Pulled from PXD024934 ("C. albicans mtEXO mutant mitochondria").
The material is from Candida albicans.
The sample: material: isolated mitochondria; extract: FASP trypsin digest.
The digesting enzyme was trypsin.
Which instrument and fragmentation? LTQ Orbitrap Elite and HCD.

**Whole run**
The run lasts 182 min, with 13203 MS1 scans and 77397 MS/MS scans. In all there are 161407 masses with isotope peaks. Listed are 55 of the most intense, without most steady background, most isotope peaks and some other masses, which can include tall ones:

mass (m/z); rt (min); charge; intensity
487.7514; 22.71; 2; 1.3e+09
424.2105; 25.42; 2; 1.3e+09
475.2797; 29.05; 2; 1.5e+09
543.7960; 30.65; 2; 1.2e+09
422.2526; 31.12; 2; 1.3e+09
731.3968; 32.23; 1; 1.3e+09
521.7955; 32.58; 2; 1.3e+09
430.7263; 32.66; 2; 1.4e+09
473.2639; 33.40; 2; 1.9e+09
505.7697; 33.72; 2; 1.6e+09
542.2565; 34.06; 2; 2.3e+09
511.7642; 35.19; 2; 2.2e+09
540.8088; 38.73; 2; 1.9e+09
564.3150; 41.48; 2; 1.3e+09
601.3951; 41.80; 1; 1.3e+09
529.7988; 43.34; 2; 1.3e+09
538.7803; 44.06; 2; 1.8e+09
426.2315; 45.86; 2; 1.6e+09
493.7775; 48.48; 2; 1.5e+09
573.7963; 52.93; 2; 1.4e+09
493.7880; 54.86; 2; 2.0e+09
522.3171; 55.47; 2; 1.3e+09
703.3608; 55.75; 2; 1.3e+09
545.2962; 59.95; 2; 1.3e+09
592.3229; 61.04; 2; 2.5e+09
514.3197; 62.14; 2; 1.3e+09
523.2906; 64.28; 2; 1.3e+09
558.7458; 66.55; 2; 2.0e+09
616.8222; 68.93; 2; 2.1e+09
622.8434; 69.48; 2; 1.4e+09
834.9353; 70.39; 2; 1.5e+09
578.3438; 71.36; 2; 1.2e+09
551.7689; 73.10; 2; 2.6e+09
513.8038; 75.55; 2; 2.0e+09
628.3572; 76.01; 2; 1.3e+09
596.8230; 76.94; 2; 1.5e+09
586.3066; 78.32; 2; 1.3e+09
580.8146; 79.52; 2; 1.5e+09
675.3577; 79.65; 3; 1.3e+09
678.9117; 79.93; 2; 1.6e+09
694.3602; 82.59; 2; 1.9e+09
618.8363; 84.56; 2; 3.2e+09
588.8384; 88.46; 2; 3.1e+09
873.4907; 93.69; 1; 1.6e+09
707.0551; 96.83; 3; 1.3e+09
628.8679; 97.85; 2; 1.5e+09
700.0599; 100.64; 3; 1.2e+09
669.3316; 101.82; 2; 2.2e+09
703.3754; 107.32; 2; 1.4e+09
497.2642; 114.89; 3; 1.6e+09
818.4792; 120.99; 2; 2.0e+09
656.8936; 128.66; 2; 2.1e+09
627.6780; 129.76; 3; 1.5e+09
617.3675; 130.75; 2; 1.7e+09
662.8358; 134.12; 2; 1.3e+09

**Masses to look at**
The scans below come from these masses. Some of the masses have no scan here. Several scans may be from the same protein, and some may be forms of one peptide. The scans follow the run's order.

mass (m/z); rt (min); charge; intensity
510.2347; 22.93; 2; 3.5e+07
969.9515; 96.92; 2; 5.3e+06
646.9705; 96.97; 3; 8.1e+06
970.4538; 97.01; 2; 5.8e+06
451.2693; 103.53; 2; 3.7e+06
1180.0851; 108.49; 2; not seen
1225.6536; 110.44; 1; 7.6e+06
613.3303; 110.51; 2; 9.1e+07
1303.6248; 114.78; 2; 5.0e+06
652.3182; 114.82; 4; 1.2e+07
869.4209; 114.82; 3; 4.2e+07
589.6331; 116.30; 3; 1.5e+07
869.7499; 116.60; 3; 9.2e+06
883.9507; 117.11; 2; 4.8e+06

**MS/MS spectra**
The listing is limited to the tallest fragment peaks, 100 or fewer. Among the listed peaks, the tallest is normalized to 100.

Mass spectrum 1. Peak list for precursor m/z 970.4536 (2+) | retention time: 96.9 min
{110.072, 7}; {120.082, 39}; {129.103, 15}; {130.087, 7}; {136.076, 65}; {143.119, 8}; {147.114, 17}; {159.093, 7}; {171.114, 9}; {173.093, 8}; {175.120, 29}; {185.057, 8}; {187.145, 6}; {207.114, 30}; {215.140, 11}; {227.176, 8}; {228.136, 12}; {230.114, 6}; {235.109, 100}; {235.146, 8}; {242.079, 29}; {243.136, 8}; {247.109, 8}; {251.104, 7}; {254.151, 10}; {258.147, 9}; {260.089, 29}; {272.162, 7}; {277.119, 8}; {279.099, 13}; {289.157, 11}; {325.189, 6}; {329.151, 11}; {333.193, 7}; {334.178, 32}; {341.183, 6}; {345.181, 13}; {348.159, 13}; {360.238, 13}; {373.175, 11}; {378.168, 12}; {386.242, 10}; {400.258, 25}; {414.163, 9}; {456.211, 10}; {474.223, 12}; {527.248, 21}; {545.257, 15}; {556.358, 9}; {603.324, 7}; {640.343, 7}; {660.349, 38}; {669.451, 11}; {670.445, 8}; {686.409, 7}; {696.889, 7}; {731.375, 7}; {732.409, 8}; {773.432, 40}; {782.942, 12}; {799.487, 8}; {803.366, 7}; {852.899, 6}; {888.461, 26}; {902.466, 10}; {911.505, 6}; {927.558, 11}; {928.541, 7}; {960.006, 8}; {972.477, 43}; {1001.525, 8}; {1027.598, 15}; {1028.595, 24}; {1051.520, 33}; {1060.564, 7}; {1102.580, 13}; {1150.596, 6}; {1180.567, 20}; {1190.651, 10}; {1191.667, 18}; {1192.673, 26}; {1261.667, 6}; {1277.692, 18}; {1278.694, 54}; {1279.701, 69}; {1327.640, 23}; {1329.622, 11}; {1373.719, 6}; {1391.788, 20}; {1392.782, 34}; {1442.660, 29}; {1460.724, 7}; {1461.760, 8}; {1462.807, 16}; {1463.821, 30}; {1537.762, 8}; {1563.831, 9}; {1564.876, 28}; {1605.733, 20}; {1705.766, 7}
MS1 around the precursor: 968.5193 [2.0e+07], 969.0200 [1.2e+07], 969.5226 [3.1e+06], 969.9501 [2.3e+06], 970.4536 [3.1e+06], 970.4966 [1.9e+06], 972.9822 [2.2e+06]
Peptide call: YAVYDFEYDIGGGEGKR picked at isotope +1
Match confidence: firm
Interpreted peaks: 120.082: imm. F; 136.076: imm. Y; 175.120: y1; 207.114: a2; 228.136: int(IGG); 235.109: b2; 334.178: b3; 360.238: y3; 378.168: int(VYD); 603.324: y6; 660.349: y7; 773.432: y8; 803.366: y14 2+; 852.899: y15 2+; 888.461: y9; 1051.520: y10; 1180.567: y11; 1327.640: y12; 1442.660: y13; 1605.733: y14

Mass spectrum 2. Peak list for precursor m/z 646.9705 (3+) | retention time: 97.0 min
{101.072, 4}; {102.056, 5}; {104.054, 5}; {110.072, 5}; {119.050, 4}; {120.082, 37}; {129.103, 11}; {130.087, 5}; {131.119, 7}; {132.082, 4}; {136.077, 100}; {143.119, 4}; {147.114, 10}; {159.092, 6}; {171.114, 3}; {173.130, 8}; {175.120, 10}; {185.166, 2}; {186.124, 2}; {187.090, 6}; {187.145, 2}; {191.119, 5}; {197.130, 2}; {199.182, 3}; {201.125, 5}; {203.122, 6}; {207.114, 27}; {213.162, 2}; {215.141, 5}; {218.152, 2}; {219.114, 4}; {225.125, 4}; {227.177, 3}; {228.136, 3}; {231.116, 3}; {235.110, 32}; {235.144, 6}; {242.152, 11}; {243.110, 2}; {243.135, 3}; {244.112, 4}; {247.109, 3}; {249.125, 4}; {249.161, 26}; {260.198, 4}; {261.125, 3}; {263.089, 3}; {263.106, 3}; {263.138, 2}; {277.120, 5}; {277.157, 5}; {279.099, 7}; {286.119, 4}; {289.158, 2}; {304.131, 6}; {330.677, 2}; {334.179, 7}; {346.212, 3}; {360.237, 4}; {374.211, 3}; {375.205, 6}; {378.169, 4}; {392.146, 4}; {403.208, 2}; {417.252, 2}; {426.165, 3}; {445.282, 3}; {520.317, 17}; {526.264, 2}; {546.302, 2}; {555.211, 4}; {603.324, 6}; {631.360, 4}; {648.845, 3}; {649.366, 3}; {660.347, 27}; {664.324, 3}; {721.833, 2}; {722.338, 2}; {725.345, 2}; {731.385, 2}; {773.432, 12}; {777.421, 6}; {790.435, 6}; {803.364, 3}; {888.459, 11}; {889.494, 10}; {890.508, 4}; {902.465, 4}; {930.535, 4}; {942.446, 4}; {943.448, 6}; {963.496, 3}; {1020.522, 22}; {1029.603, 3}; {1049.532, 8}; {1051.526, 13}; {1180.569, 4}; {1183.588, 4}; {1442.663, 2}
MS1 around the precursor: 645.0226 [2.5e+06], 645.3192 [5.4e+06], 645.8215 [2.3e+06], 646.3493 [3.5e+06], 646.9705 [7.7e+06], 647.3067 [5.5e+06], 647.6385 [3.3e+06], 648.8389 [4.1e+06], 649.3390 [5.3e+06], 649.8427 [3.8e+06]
Peptide call: YAVYDFEYDIGGGEGKR
Match confidence: firm
Interpreted peaks: 102.056: imm. E; 120.082: imm. F; 136.077: imm. Y; 143.119: int(AV-CO); 171.114: int(AV); 175.120: y1; 186.124: int(GK); 207.114: a2; 228.136: int(IGG); 235.110: b2; 249.125: int(FE-CO); 263.106: int(DF); 277.120: int(FE); 279.099: int(YD); 330.677: y7 2+; 334.179: b3; 360.237: y3; 378.169: int(VYD); 392.146: int(DFE); 526.264: y10 2+; 546.302: y5; 555.211: int(YDFE); 603.324: y6; 660.347: y7; 664.324: y12 2+; 721.833: y13 2+; 722.338: y13 2+ iso1; 773.432: y8; 803.364: y14 2+; 888.459: y9; 1051.526: y10; 1180.569: y11; 1442.663: y13
Looks chimeric with: IQFGGDEVVQAK [z=2] - 147.114: y1; 218.152: y2; 242.152: b2; 346.212: y3; 445.282: y4; 902.465: y9; 1049.532: y10

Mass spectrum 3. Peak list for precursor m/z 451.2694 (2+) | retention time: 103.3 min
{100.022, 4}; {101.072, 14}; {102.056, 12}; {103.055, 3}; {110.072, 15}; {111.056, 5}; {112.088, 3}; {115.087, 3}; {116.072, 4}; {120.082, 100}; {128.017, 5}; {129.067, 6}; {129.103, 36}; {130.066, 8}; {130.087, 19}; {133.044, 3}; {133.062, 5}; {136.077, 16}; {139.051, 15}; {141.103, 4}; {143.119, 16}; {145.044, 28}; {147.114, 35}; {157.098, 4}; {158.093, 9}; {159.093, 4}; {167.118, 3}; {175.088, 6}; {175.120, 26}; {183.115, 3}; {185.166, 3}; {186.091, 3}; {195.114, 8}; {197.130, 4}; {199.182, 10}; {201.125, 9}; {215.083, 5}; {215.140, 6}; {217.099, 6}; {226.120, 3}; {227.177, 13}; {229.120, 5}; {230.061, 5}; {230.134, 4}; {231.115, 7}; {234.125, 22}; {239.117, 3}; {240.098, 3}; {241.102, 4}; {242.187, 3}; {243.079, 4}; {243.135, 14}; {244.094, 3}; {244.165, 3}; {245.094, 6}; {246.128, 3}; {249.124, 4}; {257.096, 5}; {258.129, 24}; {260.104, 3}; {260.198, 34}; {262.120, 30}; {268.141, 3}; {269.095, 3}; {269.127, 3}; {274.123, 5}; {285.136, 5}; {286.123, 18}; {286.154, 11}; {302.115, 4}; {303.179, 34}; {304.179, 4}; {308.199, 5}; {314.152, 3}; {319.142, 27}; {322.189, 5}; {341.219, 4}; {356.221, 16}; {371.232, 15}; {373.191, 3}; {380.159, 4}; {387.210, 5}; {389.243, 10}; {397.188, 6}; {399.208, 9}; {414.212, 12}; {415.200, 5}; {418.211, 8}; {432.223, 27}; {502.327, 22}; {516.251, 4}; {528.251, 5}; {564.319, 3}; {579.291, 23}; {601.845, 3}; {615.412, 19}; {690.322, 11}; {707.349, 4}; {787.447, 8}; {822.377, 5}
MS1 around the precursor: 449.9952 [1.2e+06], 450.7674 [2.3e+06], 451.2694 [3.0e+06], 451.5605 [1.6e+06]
Peptide call: no reliable match

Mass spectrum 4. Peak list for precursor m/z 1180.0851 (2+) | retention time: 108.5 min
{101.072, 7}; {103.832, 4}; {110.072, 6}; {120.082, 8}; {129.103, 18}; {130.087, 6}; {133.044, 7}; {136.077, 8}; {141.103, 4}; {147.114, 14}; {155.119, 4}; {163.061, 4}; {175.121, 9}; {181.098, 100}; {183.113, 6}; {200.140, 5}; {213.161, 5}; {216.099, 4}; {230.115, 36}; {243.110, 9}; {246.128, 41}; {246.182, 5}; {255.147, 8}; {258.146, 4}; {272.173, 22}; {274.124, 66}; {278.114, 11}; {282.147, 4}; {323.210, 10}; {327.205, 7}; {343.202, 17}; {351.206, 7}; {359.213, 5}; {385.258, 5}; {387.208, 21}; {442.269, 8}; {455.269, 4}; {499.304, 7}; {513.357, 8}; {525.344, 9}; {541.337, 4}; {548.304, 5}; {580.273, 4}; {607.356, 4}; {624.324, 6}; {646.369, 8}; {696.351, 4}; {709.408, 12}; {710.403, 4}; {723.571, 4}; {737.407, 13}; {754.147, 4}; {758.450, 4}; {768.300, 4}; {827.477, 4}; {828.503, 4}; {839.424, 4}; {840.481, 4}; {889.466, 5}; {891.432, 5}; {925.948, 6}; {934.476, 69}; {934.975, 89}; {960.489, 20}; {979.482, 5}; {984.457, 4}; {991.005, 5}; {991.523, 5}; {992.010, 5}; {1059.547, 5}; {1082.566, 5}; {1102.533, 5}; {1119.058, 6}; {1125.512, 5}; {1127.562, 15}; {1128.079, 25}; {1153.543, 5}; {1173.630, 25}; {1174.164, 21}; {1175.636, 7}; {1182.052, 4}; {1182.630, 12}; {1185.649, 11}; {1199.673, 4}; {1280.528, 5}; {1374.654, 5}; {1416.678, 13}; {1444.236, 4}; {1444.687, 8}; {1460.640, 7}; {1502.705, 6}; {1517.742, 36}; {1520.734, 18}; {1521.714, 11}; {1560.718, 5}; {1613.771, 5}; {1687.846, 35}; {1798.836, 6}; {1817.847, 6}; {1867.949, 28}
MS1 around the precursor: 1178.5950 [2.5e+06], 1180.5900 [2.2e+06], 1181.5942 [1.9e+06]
Peptide call: TQIVVEQTSTEQEYDAFLEK picked at isotope +1
Match confidence: tentative
Interpreted peaks: 101.072: imm. Q; 120.082: imm. F; 129.103: y1-H2O; 130.087: y1-NH3; 136.077: imm. Y; 147.114: y1; 230.115: b2; 258.146: y2-H2O; 343.202: b3; 442.269: b4; 541.337: b5; 607.356: y5; 1125.512: y9-NH3; 1560.718: y13

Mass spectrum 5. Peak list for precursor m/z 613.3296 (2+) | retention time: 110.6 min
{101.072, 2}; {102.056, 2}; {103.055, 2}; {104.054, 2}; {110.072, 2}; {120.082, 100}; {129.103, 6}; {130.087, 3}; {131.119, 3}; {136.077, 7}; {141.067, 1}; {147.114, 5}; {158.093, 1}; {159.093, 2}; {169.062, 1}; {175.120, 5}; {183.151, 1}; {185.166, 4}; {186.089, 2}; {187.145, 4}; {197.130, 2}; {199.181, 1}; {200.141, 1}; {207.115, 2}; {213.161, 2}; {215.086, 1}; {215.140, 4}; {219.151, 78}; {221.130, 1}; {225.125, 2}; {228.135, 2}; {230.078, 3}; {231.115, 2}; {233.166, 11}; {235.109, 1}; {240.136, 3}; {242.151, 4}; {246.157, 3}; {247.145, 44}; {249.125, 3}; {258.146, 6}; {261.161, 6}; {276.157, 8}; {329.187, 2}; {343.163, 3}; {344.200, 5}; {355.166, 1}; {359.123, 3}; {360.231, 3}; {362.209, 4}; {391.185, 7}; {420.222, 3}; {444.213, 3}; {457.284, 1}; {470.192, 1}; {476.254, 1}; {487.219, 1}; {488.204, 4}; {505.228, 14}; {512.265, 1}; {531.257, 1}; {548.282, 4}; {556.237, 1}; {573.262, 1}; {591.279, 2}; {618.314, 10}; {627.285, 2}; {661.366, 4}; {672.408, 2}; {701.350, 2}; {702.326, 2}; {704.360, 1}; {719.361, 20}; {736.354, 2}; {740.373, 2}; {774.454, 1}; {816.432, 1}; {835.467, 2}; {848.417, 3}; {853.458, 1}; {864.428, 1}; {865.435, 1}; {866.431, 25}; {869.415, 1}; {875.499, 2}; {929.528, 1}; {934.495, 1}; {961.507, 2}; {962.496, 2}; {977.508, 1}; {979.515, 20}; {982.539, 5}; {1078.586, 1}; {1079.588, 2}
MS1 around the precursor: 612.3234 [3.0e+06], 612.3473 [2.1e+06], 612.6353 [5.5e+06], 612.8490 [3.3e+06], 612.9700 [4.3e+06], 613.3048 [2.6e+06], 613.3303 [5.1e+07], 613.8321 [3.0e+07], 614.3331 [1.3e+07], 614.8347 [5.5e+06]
Peptide call: FVIFTLNDEK
Match confidence: firm
Interpreted peaks: 102.056: imm. E; 120.082: imm. F; 129.103: y1-H2O; 130.087: y1-NH3; 147.114: y1; 185.166: int(VI-CO); 187.145: int(TL-CO); 197.130: int(TL-H2O); 200.141: int(LN-CO); 213.161: int(VI); 215.140: int(TL); 219.151: a2; 221.130: int(FT-CO); 228.135: int(LN); 230.078: int(ND); 231.115: int(FT-H2O); 233.166: int(IF-CO); 247.145: b2; 249.125: int(FT); 258.146: y2-H2O; 261.161: int(IF); 276.157: y2; 329.187: int(TLN); 343.163: int(LND); 344.200: int(IFT-H2O); 359.123: int(NDE); 360.231: b3; 362.209: int(IFT); 391.185: y3; 444.213: int(TLND); 476.254: int(FTLN); 487.219: y4-H2O; 488.204: y4-NH3; 505.228: y4; 618.314: y5; 701.350: y6-H2O; 719.361: y6; 848.417: y7-H2O; 866.431: y7; 961.507: y8-H2O; 962.496: y8-NH3; 979.515: y8; 1078.586: y9

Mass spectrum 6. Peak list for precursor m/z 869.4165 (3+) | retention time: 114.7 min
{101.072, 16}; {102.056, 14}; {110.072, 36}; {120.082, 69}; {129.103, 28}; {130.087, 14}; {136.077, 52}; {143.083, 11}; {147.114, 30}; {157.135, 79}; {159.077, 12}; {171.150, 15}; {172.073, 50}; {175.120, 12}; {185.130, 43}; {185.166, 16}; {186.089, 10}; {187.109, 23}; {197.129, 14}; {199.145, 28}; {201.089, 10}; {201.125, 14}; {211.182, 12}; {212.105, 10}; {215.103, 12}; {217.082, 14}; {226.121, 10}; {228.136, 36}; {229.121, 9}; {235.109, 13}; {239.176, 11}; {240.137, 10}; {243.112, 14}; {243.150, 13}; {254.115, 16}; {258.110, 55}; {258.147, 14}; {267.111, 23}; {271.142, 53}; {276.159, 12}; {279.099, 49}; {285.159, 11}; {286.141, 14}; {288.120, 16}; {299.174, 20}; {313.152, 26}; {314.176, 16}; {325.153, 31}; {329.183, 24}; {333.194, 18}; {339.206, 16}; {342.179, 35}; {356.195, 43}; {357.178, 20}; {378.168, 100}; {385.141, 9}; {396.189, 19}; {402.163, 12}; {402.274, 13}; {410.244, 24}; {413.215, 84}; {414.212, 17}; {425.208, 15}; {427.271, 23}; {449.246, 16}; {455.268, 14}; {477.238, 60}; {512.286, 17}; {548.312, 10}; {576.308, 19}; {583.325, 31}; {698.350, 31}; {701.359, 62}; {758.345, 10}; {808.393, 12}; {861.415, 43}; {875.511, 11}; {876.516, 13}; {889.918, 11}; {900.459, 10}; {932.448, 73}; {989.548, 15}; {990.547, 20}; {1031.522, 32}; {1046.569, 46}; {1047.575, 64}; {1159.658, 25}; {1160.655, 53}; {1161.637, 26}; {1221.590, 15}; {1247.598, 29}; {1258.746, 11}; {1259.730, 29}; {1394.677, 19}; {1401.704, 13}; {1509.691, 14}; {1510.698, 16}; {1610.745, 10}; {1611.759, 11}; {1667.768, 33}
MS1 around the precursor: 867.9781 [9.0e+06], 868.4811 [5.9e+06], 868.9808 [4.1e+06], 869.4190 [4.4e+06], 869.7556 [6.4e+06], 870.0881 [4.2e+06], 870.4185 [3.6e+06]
Peptide call: ALNGVAADVQGTDFSEVAYDAVHEK
Match confidence: good
Interpreted peaks: 101.072: imm. Q; 102.056: imm. E; 110.072: imm. H; 120.082: imm. F; 129.103: y1-H2O; 130.087: y1-NH3; 136.077: imm. Y; 147.114: y1; 157.135: a2; 185.130: b2; 228.136: int(GVA); 258.110: int(AAD); 258.147: y2-H2O; 271.142: int(NGV); 276.159: y2; 285.159: int(LNG); 286.141: int(ADV); 299.174: b3; 342.179: int(NGVA); 356.195: b4; 357.178: int(VAAD); 396.189: y3-NH3; 402.163: int(QGTD); 413.215: y3; 427.271: a5; 455.268: b5; 512.286: y4; 583.325: y5; 698.350: y6; 861.415: y7; 932.448: y8; 1031.522: y9; 1247.598: y11; 1394.677: y12; 1509.691: y13; 1510.698: y13 iso1; 1610.745: y14; 1611.759: y14 iso1; 1667.768: y15

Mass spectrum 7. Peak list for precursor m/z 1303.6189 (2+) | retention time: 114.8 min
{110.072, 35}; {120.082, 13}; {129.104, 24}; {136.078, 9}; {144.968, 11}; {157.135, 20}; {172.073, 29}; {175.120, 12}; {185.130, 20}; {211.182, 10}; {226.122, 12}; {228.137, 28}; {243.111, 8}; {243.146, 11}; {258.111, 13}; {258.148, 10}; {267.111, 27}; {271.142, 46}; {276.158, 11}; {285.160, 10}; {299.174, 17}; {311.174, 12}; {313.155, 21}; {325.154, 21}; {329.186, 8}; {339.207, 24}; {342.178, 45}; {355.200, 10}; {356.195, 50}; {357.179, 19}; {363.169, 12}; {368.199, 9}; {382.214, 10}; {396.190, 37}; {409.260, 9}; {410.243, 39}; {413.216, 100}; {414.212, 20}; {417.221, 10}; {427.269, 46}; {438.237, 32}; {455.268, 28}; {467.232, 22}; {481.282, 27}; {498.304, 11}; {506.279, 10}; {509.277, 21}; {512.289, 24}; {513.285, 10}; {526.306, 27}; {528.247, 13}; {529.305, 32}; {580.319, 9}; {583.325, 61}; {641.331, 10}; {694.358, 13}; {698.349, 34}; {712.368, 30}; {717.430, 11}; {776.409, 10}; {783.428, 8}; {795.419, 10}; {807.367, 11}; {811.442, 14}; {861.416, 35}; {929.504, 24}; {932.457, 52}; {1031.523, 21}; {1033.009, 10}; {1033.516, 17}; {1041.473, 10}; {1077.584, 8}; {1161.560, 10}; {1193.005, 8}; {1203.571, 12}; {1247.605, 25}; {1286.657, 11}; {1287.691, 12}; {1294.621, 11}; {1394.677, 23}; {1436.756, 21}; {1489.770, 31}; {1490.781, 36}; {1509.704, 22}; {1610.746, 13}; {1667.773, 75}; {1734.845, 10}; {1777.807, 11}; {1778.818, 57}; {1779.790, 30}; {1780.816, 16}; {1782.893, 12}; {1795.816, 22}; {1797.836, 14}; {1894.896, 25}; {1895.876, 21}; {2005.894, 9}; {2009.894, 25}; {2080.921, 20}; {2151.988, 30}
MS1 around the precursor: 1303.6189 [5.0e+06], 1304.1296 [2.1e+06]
The same neutral mass as scan 6, in a different charge state and at about the same time. The peaks in common include scan 6's y7, y8, y9, y11, y12, y13, y14 and y15.
Peptide call: ALNGVAADVQGTDFSEVAYDAVHEK
Match confidence: good
Interpreted peaks: 110.072: imm. H; 120.082: imm. F; 129.104: y1-H2O; 136.078: imm. Y; 157.135: a2; 172.073: int(NG); 185.130: b2; 228.137: int(LN); 258.111: int(AAD); 258.148: y2-H2O; 267.111: int(HE); 271.142: int(NGV); 276.158: y2; 285.160: int(LNG); 299.174: b3; 342.178: int(NGVA); 356.195: b4; 357.179: int(VAAD); 396.190: y3-NH3; 413.216: y3; 427.269: a5; 438.237: b5-NH3; 455.268: b5; 498.304: a6; 509.277: b6-NH3; 512.289: y4; 526.306: b6; 580.319: b7-NH3; 583.325: y5; 694.358: b8-H2O; 698.349: y6; 712.368: b8; 811.442: b9; 861.416: y7; 932.457: y8; 1031.523: y9; 1247.605: y11; 1294.621: parent-H2O 2+; 1394.677: y12; 1509.704: y13; 1610.746: y14; 1667.773: y15; 1777.807: y16-H2O; 1778.818: y16-NH3; 1795.816: y16; 1894.896: y17; 2009.894: y18; 2151.988: y20

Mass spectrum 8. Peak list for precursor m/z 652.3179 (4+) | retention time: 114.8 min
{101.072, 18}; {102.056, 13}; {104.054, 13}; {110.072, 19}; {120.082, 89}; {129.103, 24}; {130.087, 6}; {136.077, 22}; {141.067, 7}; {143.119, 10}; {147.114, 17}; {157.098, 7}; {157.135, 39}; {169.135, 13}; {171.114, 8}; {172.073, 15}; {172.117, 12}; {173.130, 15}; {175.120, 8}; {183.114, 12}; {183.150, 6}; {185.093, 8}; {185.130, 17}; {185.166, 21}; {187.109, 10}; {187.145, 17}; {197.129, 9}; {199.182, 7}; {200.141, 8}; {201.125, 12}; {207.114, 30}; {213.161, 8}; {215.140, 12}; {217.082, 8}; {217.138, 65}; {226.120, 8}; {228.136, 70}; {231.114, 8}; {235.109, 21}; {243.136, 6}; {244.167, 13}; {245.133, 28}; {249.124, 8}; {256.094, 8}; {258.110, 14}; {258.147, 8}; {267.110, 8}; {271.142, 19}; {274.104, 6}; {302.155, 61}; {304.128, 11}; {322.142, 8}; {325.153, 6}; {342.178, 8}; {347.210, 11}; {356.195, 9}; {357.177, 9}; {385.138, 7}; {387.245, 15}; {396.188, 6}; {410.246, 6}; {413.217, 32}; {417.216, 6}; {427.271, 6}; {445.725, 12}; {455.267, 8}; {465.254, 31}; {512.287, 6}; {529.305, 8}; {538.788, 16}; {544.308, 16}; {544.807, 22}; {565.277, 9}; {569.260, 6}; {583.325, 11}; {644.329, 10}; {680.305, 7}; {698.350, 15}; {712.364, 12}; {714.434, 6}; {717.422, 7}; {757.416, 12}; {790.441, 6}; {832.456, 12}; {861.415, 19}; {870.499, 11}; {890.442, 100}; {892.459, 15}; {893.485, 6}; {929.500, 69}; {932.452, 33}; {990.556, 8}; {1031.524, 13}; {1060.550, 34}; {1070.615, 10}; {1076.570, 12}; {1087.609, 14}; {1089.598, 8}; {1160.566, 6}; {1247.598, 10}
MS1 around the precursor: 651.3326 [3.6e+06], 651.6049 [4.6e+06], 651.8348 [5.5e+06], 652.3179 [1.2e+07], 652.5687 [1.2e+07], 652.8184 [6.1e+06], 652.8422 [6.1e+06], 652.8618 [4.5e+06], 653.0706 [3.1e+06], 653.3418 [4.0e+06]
The same neutral mass as scan 6, at another charge and at about the same time. Shared peaks include scan 6's y3, y4, y5, y6, y7, y8, y9 and y11.
Peptide call: ALNGVAADVQGTDFSEVAYDAVHEK
Match confidence: firm
Interpreted peaks: 101.072: imm. Q; 102.056: imm. E; 110.072: imm. H; 120.082: imm. F; 129.103: y1-H2O; 130.087: y1-NH3; 136.077: imm. Y; 147.114: y1; 157.135: a2; 185.130: b2; 207.114: y3 2+; 228.136: int(GVA); 256.094: int(GTD-H2O); 258.110: int(AAD); 258.147: y2-H2O; 271.142: int(NGV); 274.104: int(GTD); 342.178: int(NGVA); 356.195: b4; 357.177: int(VAAD); 396.188: y3-NH3; 413.217: y3; 427.271: a5; 455.267: b5; 512.287: y4; 583.325: y5; 698.350: y6; 712.364: b8; 861.415: y7; 932.452: y8; 1031.524: y9; 1160.566: y10; 1247.598: y11
Looks chimeric with: MIGLPLDENFR [z=2] - 175.120: y1; 245.133: b2; 302.155: b3; 565.277: y4; 680.305: y5; 890.442: y7; 1060.550: y9

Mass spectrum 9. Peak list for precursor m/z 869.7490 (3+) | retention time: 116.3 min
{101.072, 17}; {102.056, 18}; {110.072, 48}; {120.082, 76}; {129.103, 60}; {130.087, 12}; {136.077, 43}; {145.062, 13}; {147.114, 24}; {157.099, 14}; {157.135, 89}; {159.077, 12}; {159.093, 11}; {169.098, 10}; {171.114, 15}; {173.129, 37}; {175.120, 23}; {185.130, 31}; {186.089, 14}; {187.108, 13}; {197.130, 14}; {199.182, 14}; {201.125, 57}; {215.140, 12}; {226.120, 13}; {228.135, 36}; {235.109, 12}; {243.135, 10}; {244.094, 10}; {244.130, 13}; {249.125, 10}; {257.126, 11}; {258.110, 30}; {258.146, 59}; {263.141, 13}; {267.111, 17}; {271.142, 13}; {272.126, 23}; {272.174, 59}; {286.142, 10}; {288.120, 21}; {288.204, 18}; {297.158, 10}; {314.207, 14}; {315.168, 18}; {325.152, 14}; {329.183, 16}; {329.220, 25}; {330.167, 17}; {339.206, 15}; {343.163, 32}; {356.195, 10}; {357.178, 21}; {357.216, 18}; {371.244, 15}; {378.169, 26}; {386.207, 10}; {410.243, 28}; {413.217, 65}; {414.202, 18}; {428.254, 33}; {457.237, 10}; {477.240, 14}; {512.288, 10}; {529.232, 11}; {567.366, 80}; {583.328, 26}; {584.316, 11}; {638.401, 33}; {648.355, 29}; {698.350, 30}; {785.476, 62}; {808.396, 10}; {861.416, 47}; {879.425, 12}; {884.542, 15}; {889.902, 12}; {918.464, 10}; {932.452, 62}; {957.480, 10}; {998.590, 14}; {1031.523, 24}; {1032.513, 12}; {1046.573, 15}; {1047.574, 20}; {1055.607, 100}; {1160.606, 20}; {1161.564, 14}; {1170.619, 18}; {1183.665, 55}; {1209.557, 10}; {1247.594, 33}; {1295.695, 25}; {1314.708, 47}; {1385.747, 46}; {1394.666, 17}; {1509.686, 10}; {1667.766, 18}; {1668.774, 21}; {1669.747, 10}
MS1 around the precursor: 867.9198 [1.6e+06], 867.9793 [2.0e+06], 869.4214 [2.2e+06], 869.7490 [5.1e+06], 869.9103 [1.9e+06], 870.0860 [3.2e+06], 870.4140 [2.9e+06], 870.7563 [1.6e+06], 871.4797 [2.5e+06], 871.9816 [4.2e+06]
Relative to scan 8, the neutral mass is about 0.98 Da heavier. Shared peaks include scan 8's y3, y4, y5, y6, y7, y8, y9 and y11. Moved by the same mass: scan 8's b4 to 357.178.
Peptide call: ALN[+0.9840]GVAADVQGTDFSEVAYDAVHEK
Match confidence: good
Interpreted peaks: 101.072: imm. Q; 102.056: imm. E; 110.072: imm. H; 120.082: imm. F; 129.103: y1-H2O; 130.087: y1-NH3; 136.077: imm. Y; 147.114: y1; 157.135: a2; 185.130: b2; 228.135: int(GVA); 258.110: int(AAD); 258.146: y2-H2O; 272.126: int(N[+0.9840]GV); 286.142: int(LN[+0.9840]G); 329.183: a4; 343.163: int(DVQ); 357.178: b4; 386.207: int(VQGT); 413.217: y3; 414.202: int(ADVQ); 512.288: y4; 583.328: y5; 698.350: y6; 861.416: y7; 889.902: y16-NH3 2+; 932.452: y8; 1031.523: y9; 1247.594: y11; 1394.666: y12; 1509.686: y13; 1667.766: y15; 1668.774: y15 iso1

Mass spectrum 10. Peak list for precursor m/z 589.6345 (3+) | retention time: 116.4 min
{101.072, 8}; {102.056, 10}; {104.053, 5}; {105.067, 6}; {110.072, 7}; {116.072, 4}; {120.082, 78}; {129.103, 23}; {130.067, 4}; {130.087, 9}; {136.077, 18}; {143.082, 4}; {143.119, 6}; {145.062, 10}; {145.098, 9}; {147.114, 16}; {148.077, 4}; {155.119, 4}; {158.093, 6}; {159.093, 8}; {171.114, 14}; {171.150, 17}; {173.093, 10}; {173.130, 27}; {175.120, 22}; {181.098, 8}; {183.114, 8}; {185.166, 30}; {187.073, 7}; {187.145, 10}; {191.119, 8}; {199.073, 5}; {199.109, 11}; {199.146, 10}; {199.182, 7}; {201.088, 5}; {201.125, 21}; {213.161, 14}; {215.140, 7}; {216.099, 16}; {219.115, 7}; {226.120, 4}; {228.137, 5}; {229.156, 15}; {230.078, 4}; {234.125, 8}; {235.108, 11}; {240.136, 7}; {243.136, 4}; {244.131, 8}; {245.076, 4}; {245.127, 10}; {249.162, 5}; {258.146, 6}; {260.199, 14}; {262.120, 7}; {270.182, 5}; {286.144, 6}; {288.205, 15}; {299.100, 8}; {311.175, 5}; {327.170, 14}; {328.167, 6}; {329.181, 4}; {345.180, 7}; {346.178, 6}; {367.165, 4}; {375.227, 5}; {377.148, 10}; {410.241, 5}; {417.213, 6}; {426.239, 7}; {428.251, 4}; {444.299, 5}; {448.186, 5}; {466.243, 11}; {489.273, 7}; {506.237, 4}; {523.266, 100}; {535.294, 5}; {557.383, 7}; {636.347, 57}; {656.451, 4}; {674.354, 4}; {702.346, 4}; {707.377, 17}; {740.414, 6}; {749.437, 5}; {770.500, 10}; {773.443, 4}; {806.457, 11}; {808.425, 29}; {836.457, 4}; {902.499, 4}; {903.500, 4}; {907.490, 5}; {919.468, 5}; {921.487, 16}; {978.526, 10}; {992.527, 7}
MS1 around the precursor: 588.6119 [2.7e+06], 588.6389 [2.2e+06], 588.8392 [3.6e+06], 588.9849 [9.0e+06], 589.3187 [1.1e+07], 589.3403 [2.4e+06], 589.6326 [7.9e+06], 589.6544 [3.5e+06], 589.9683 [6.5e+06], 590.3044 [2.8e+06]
Peptide call: SGVTVADESLTAFNDLK
Match confidence: firm
Interpreted peaks: 102.056: imm. E; 120.082: imm. F; 129.103: y1-H2O; 130.087: y1-NH3; 145.062: b2; 147.114: y1; 226.120: b3-H2O; 240.136: int(GVT-H2O); 244.131: b3; 258.146: int(GVT); 260.199: y2; 286.144: int(VAD); 327.170: b4-H2O; 345.180: b4; 375.227: y3; 377.148: int(FND); 426.239: b5-H2O; 448.186: int(AFND); 489.273: y4; 707.377: y6; 808.425: y7; 903.500: y8-H2O
Looks chimeric with: VVAAEGVGSLFK [z=2] - 199.146: b2; 270.182: b3; 836.457: y8; 907.490: y9; 978.526: y10

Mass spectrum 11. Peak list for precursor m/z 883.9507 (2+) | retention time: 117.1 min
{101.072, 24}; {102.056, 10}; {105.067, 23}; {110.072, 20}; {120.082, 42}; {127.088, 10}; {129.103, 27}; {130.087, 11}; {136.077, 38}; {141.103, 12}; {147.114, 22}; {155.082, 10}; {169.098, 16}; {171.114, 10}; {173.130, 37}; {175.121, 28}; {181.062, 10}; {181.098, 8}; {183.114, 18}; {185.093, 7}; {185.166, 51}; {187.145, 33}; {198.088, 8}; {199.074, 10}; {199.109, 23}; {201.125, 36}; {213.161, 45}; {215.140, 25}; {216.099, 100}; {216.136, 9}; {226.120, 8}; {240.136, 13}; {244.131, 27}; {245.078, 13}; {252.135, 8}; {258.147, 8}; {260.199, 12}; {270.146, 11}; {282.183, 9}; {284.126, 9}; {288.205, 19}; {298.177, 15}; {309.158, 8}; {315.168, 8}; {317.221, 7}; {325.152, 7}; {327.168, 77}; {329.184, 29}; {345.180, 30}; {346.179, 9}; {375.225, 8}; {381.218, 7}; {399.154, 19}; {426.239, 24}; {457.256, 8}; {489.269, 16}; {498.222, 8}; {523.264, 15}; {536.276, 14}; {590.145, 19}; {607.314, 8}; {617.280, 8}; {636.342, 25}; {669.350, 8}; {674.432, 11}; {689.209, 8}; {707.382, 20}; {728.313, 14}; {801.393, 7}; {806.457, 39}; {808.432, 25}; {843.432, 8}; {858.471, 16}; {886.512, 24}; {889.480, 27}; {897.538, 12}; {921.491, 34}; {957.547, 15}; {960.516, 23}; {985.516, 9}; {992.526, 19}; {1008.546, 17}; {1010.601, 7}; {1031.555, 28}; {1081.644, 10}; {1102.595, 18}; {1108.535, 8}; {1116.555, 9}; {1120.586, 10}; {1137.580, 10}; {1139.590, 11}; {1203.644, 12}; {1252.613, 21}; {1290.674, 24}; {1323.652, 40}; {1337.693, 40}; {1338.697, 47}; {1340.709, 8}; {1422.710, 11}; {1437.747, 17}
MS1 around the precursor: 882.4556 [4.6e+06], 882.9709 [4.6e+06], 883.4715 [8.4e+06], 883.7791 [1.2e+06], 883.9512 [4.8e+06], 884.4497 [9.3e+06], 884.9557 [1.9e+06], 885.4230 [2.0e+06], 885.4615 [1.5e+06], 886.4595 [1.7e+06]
Same neutral mass as scan 10, in a different charge state. Recurring here: that scan's b3, b4, y1, y2, y3, y4, y6 and y7.
Peptide call: SGVTVADESLTAFNDLK
Match confidence: firm
Interpreted peaks: 102.056: imm. E; 120.082: imm. F; 129.103: y1-H2O; 130.087: y1-NH3; 147.114: y1; 216.136: a3; 226.120: b3-H2O; 240.136: int(GVT-H2O); 244.131: b3; 258.147: int(GVT); 260.199: y2; 327.168: b4-H2O; 345.180: b4; 375.225: y3; 426.239: b5-H2O; 489.269: y4; 636.342: y5; 707.382: y6; 808.432: y7; 1008.546: y9; 1137.580: y10; 1252.613: y11; 1323.652: y12; 1422.710: y13

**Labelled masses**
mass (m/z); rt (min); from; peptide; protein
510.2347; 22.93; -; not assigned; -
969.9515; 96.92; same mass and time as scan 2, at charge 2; YAVYDFEYDIGGGEGKR; COF1
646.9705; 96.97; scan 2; YAVYDFEYDIGGGEGKR; COF1
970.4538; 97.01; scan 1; YAVYDFEYDIGGGEGKR picked at isotope +1; COF1
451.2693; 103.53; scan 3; not assigned; -
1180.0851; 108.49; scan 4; TQIVVEQTSTEQEYDAFLEK picked at isotope +1 (uncertain); COF1, if the peptide is right
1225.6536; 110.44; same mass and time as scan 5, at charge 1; FVIFTLNDEK; COF1
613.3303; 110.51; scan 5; FVIFTLNDEK; COF1
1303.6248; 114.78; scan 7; ALNGVAADVQGTDFSEVAYDAVHEK; COF1
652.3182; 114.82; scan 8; ALNGVAADVQGTDFSEVAYDAVHEK; COF1
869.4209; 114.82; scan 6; ALNGVAADVQGTDFSEVAYDAVHEK; COF1
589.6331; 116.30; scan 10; SGVTVADESLTAFNDLK; COF1
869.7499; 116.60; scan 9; ALN[+0.9840]GVAADVQGTDFSEVAYDAVHEK; COF1
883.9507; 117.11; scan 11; SGVTVADESLTAFNDLK; COF1

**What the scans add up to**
- Scans 1, 2, 5, 6, 7, 8, 9, 10 and 11: 4 peptides of Cofilin (COF1, A0A1D8PMW6). These scans cover residues 4-20, 27-36, 64-80 and 111-135 of its 141 residues. Scan 4 may belong here too.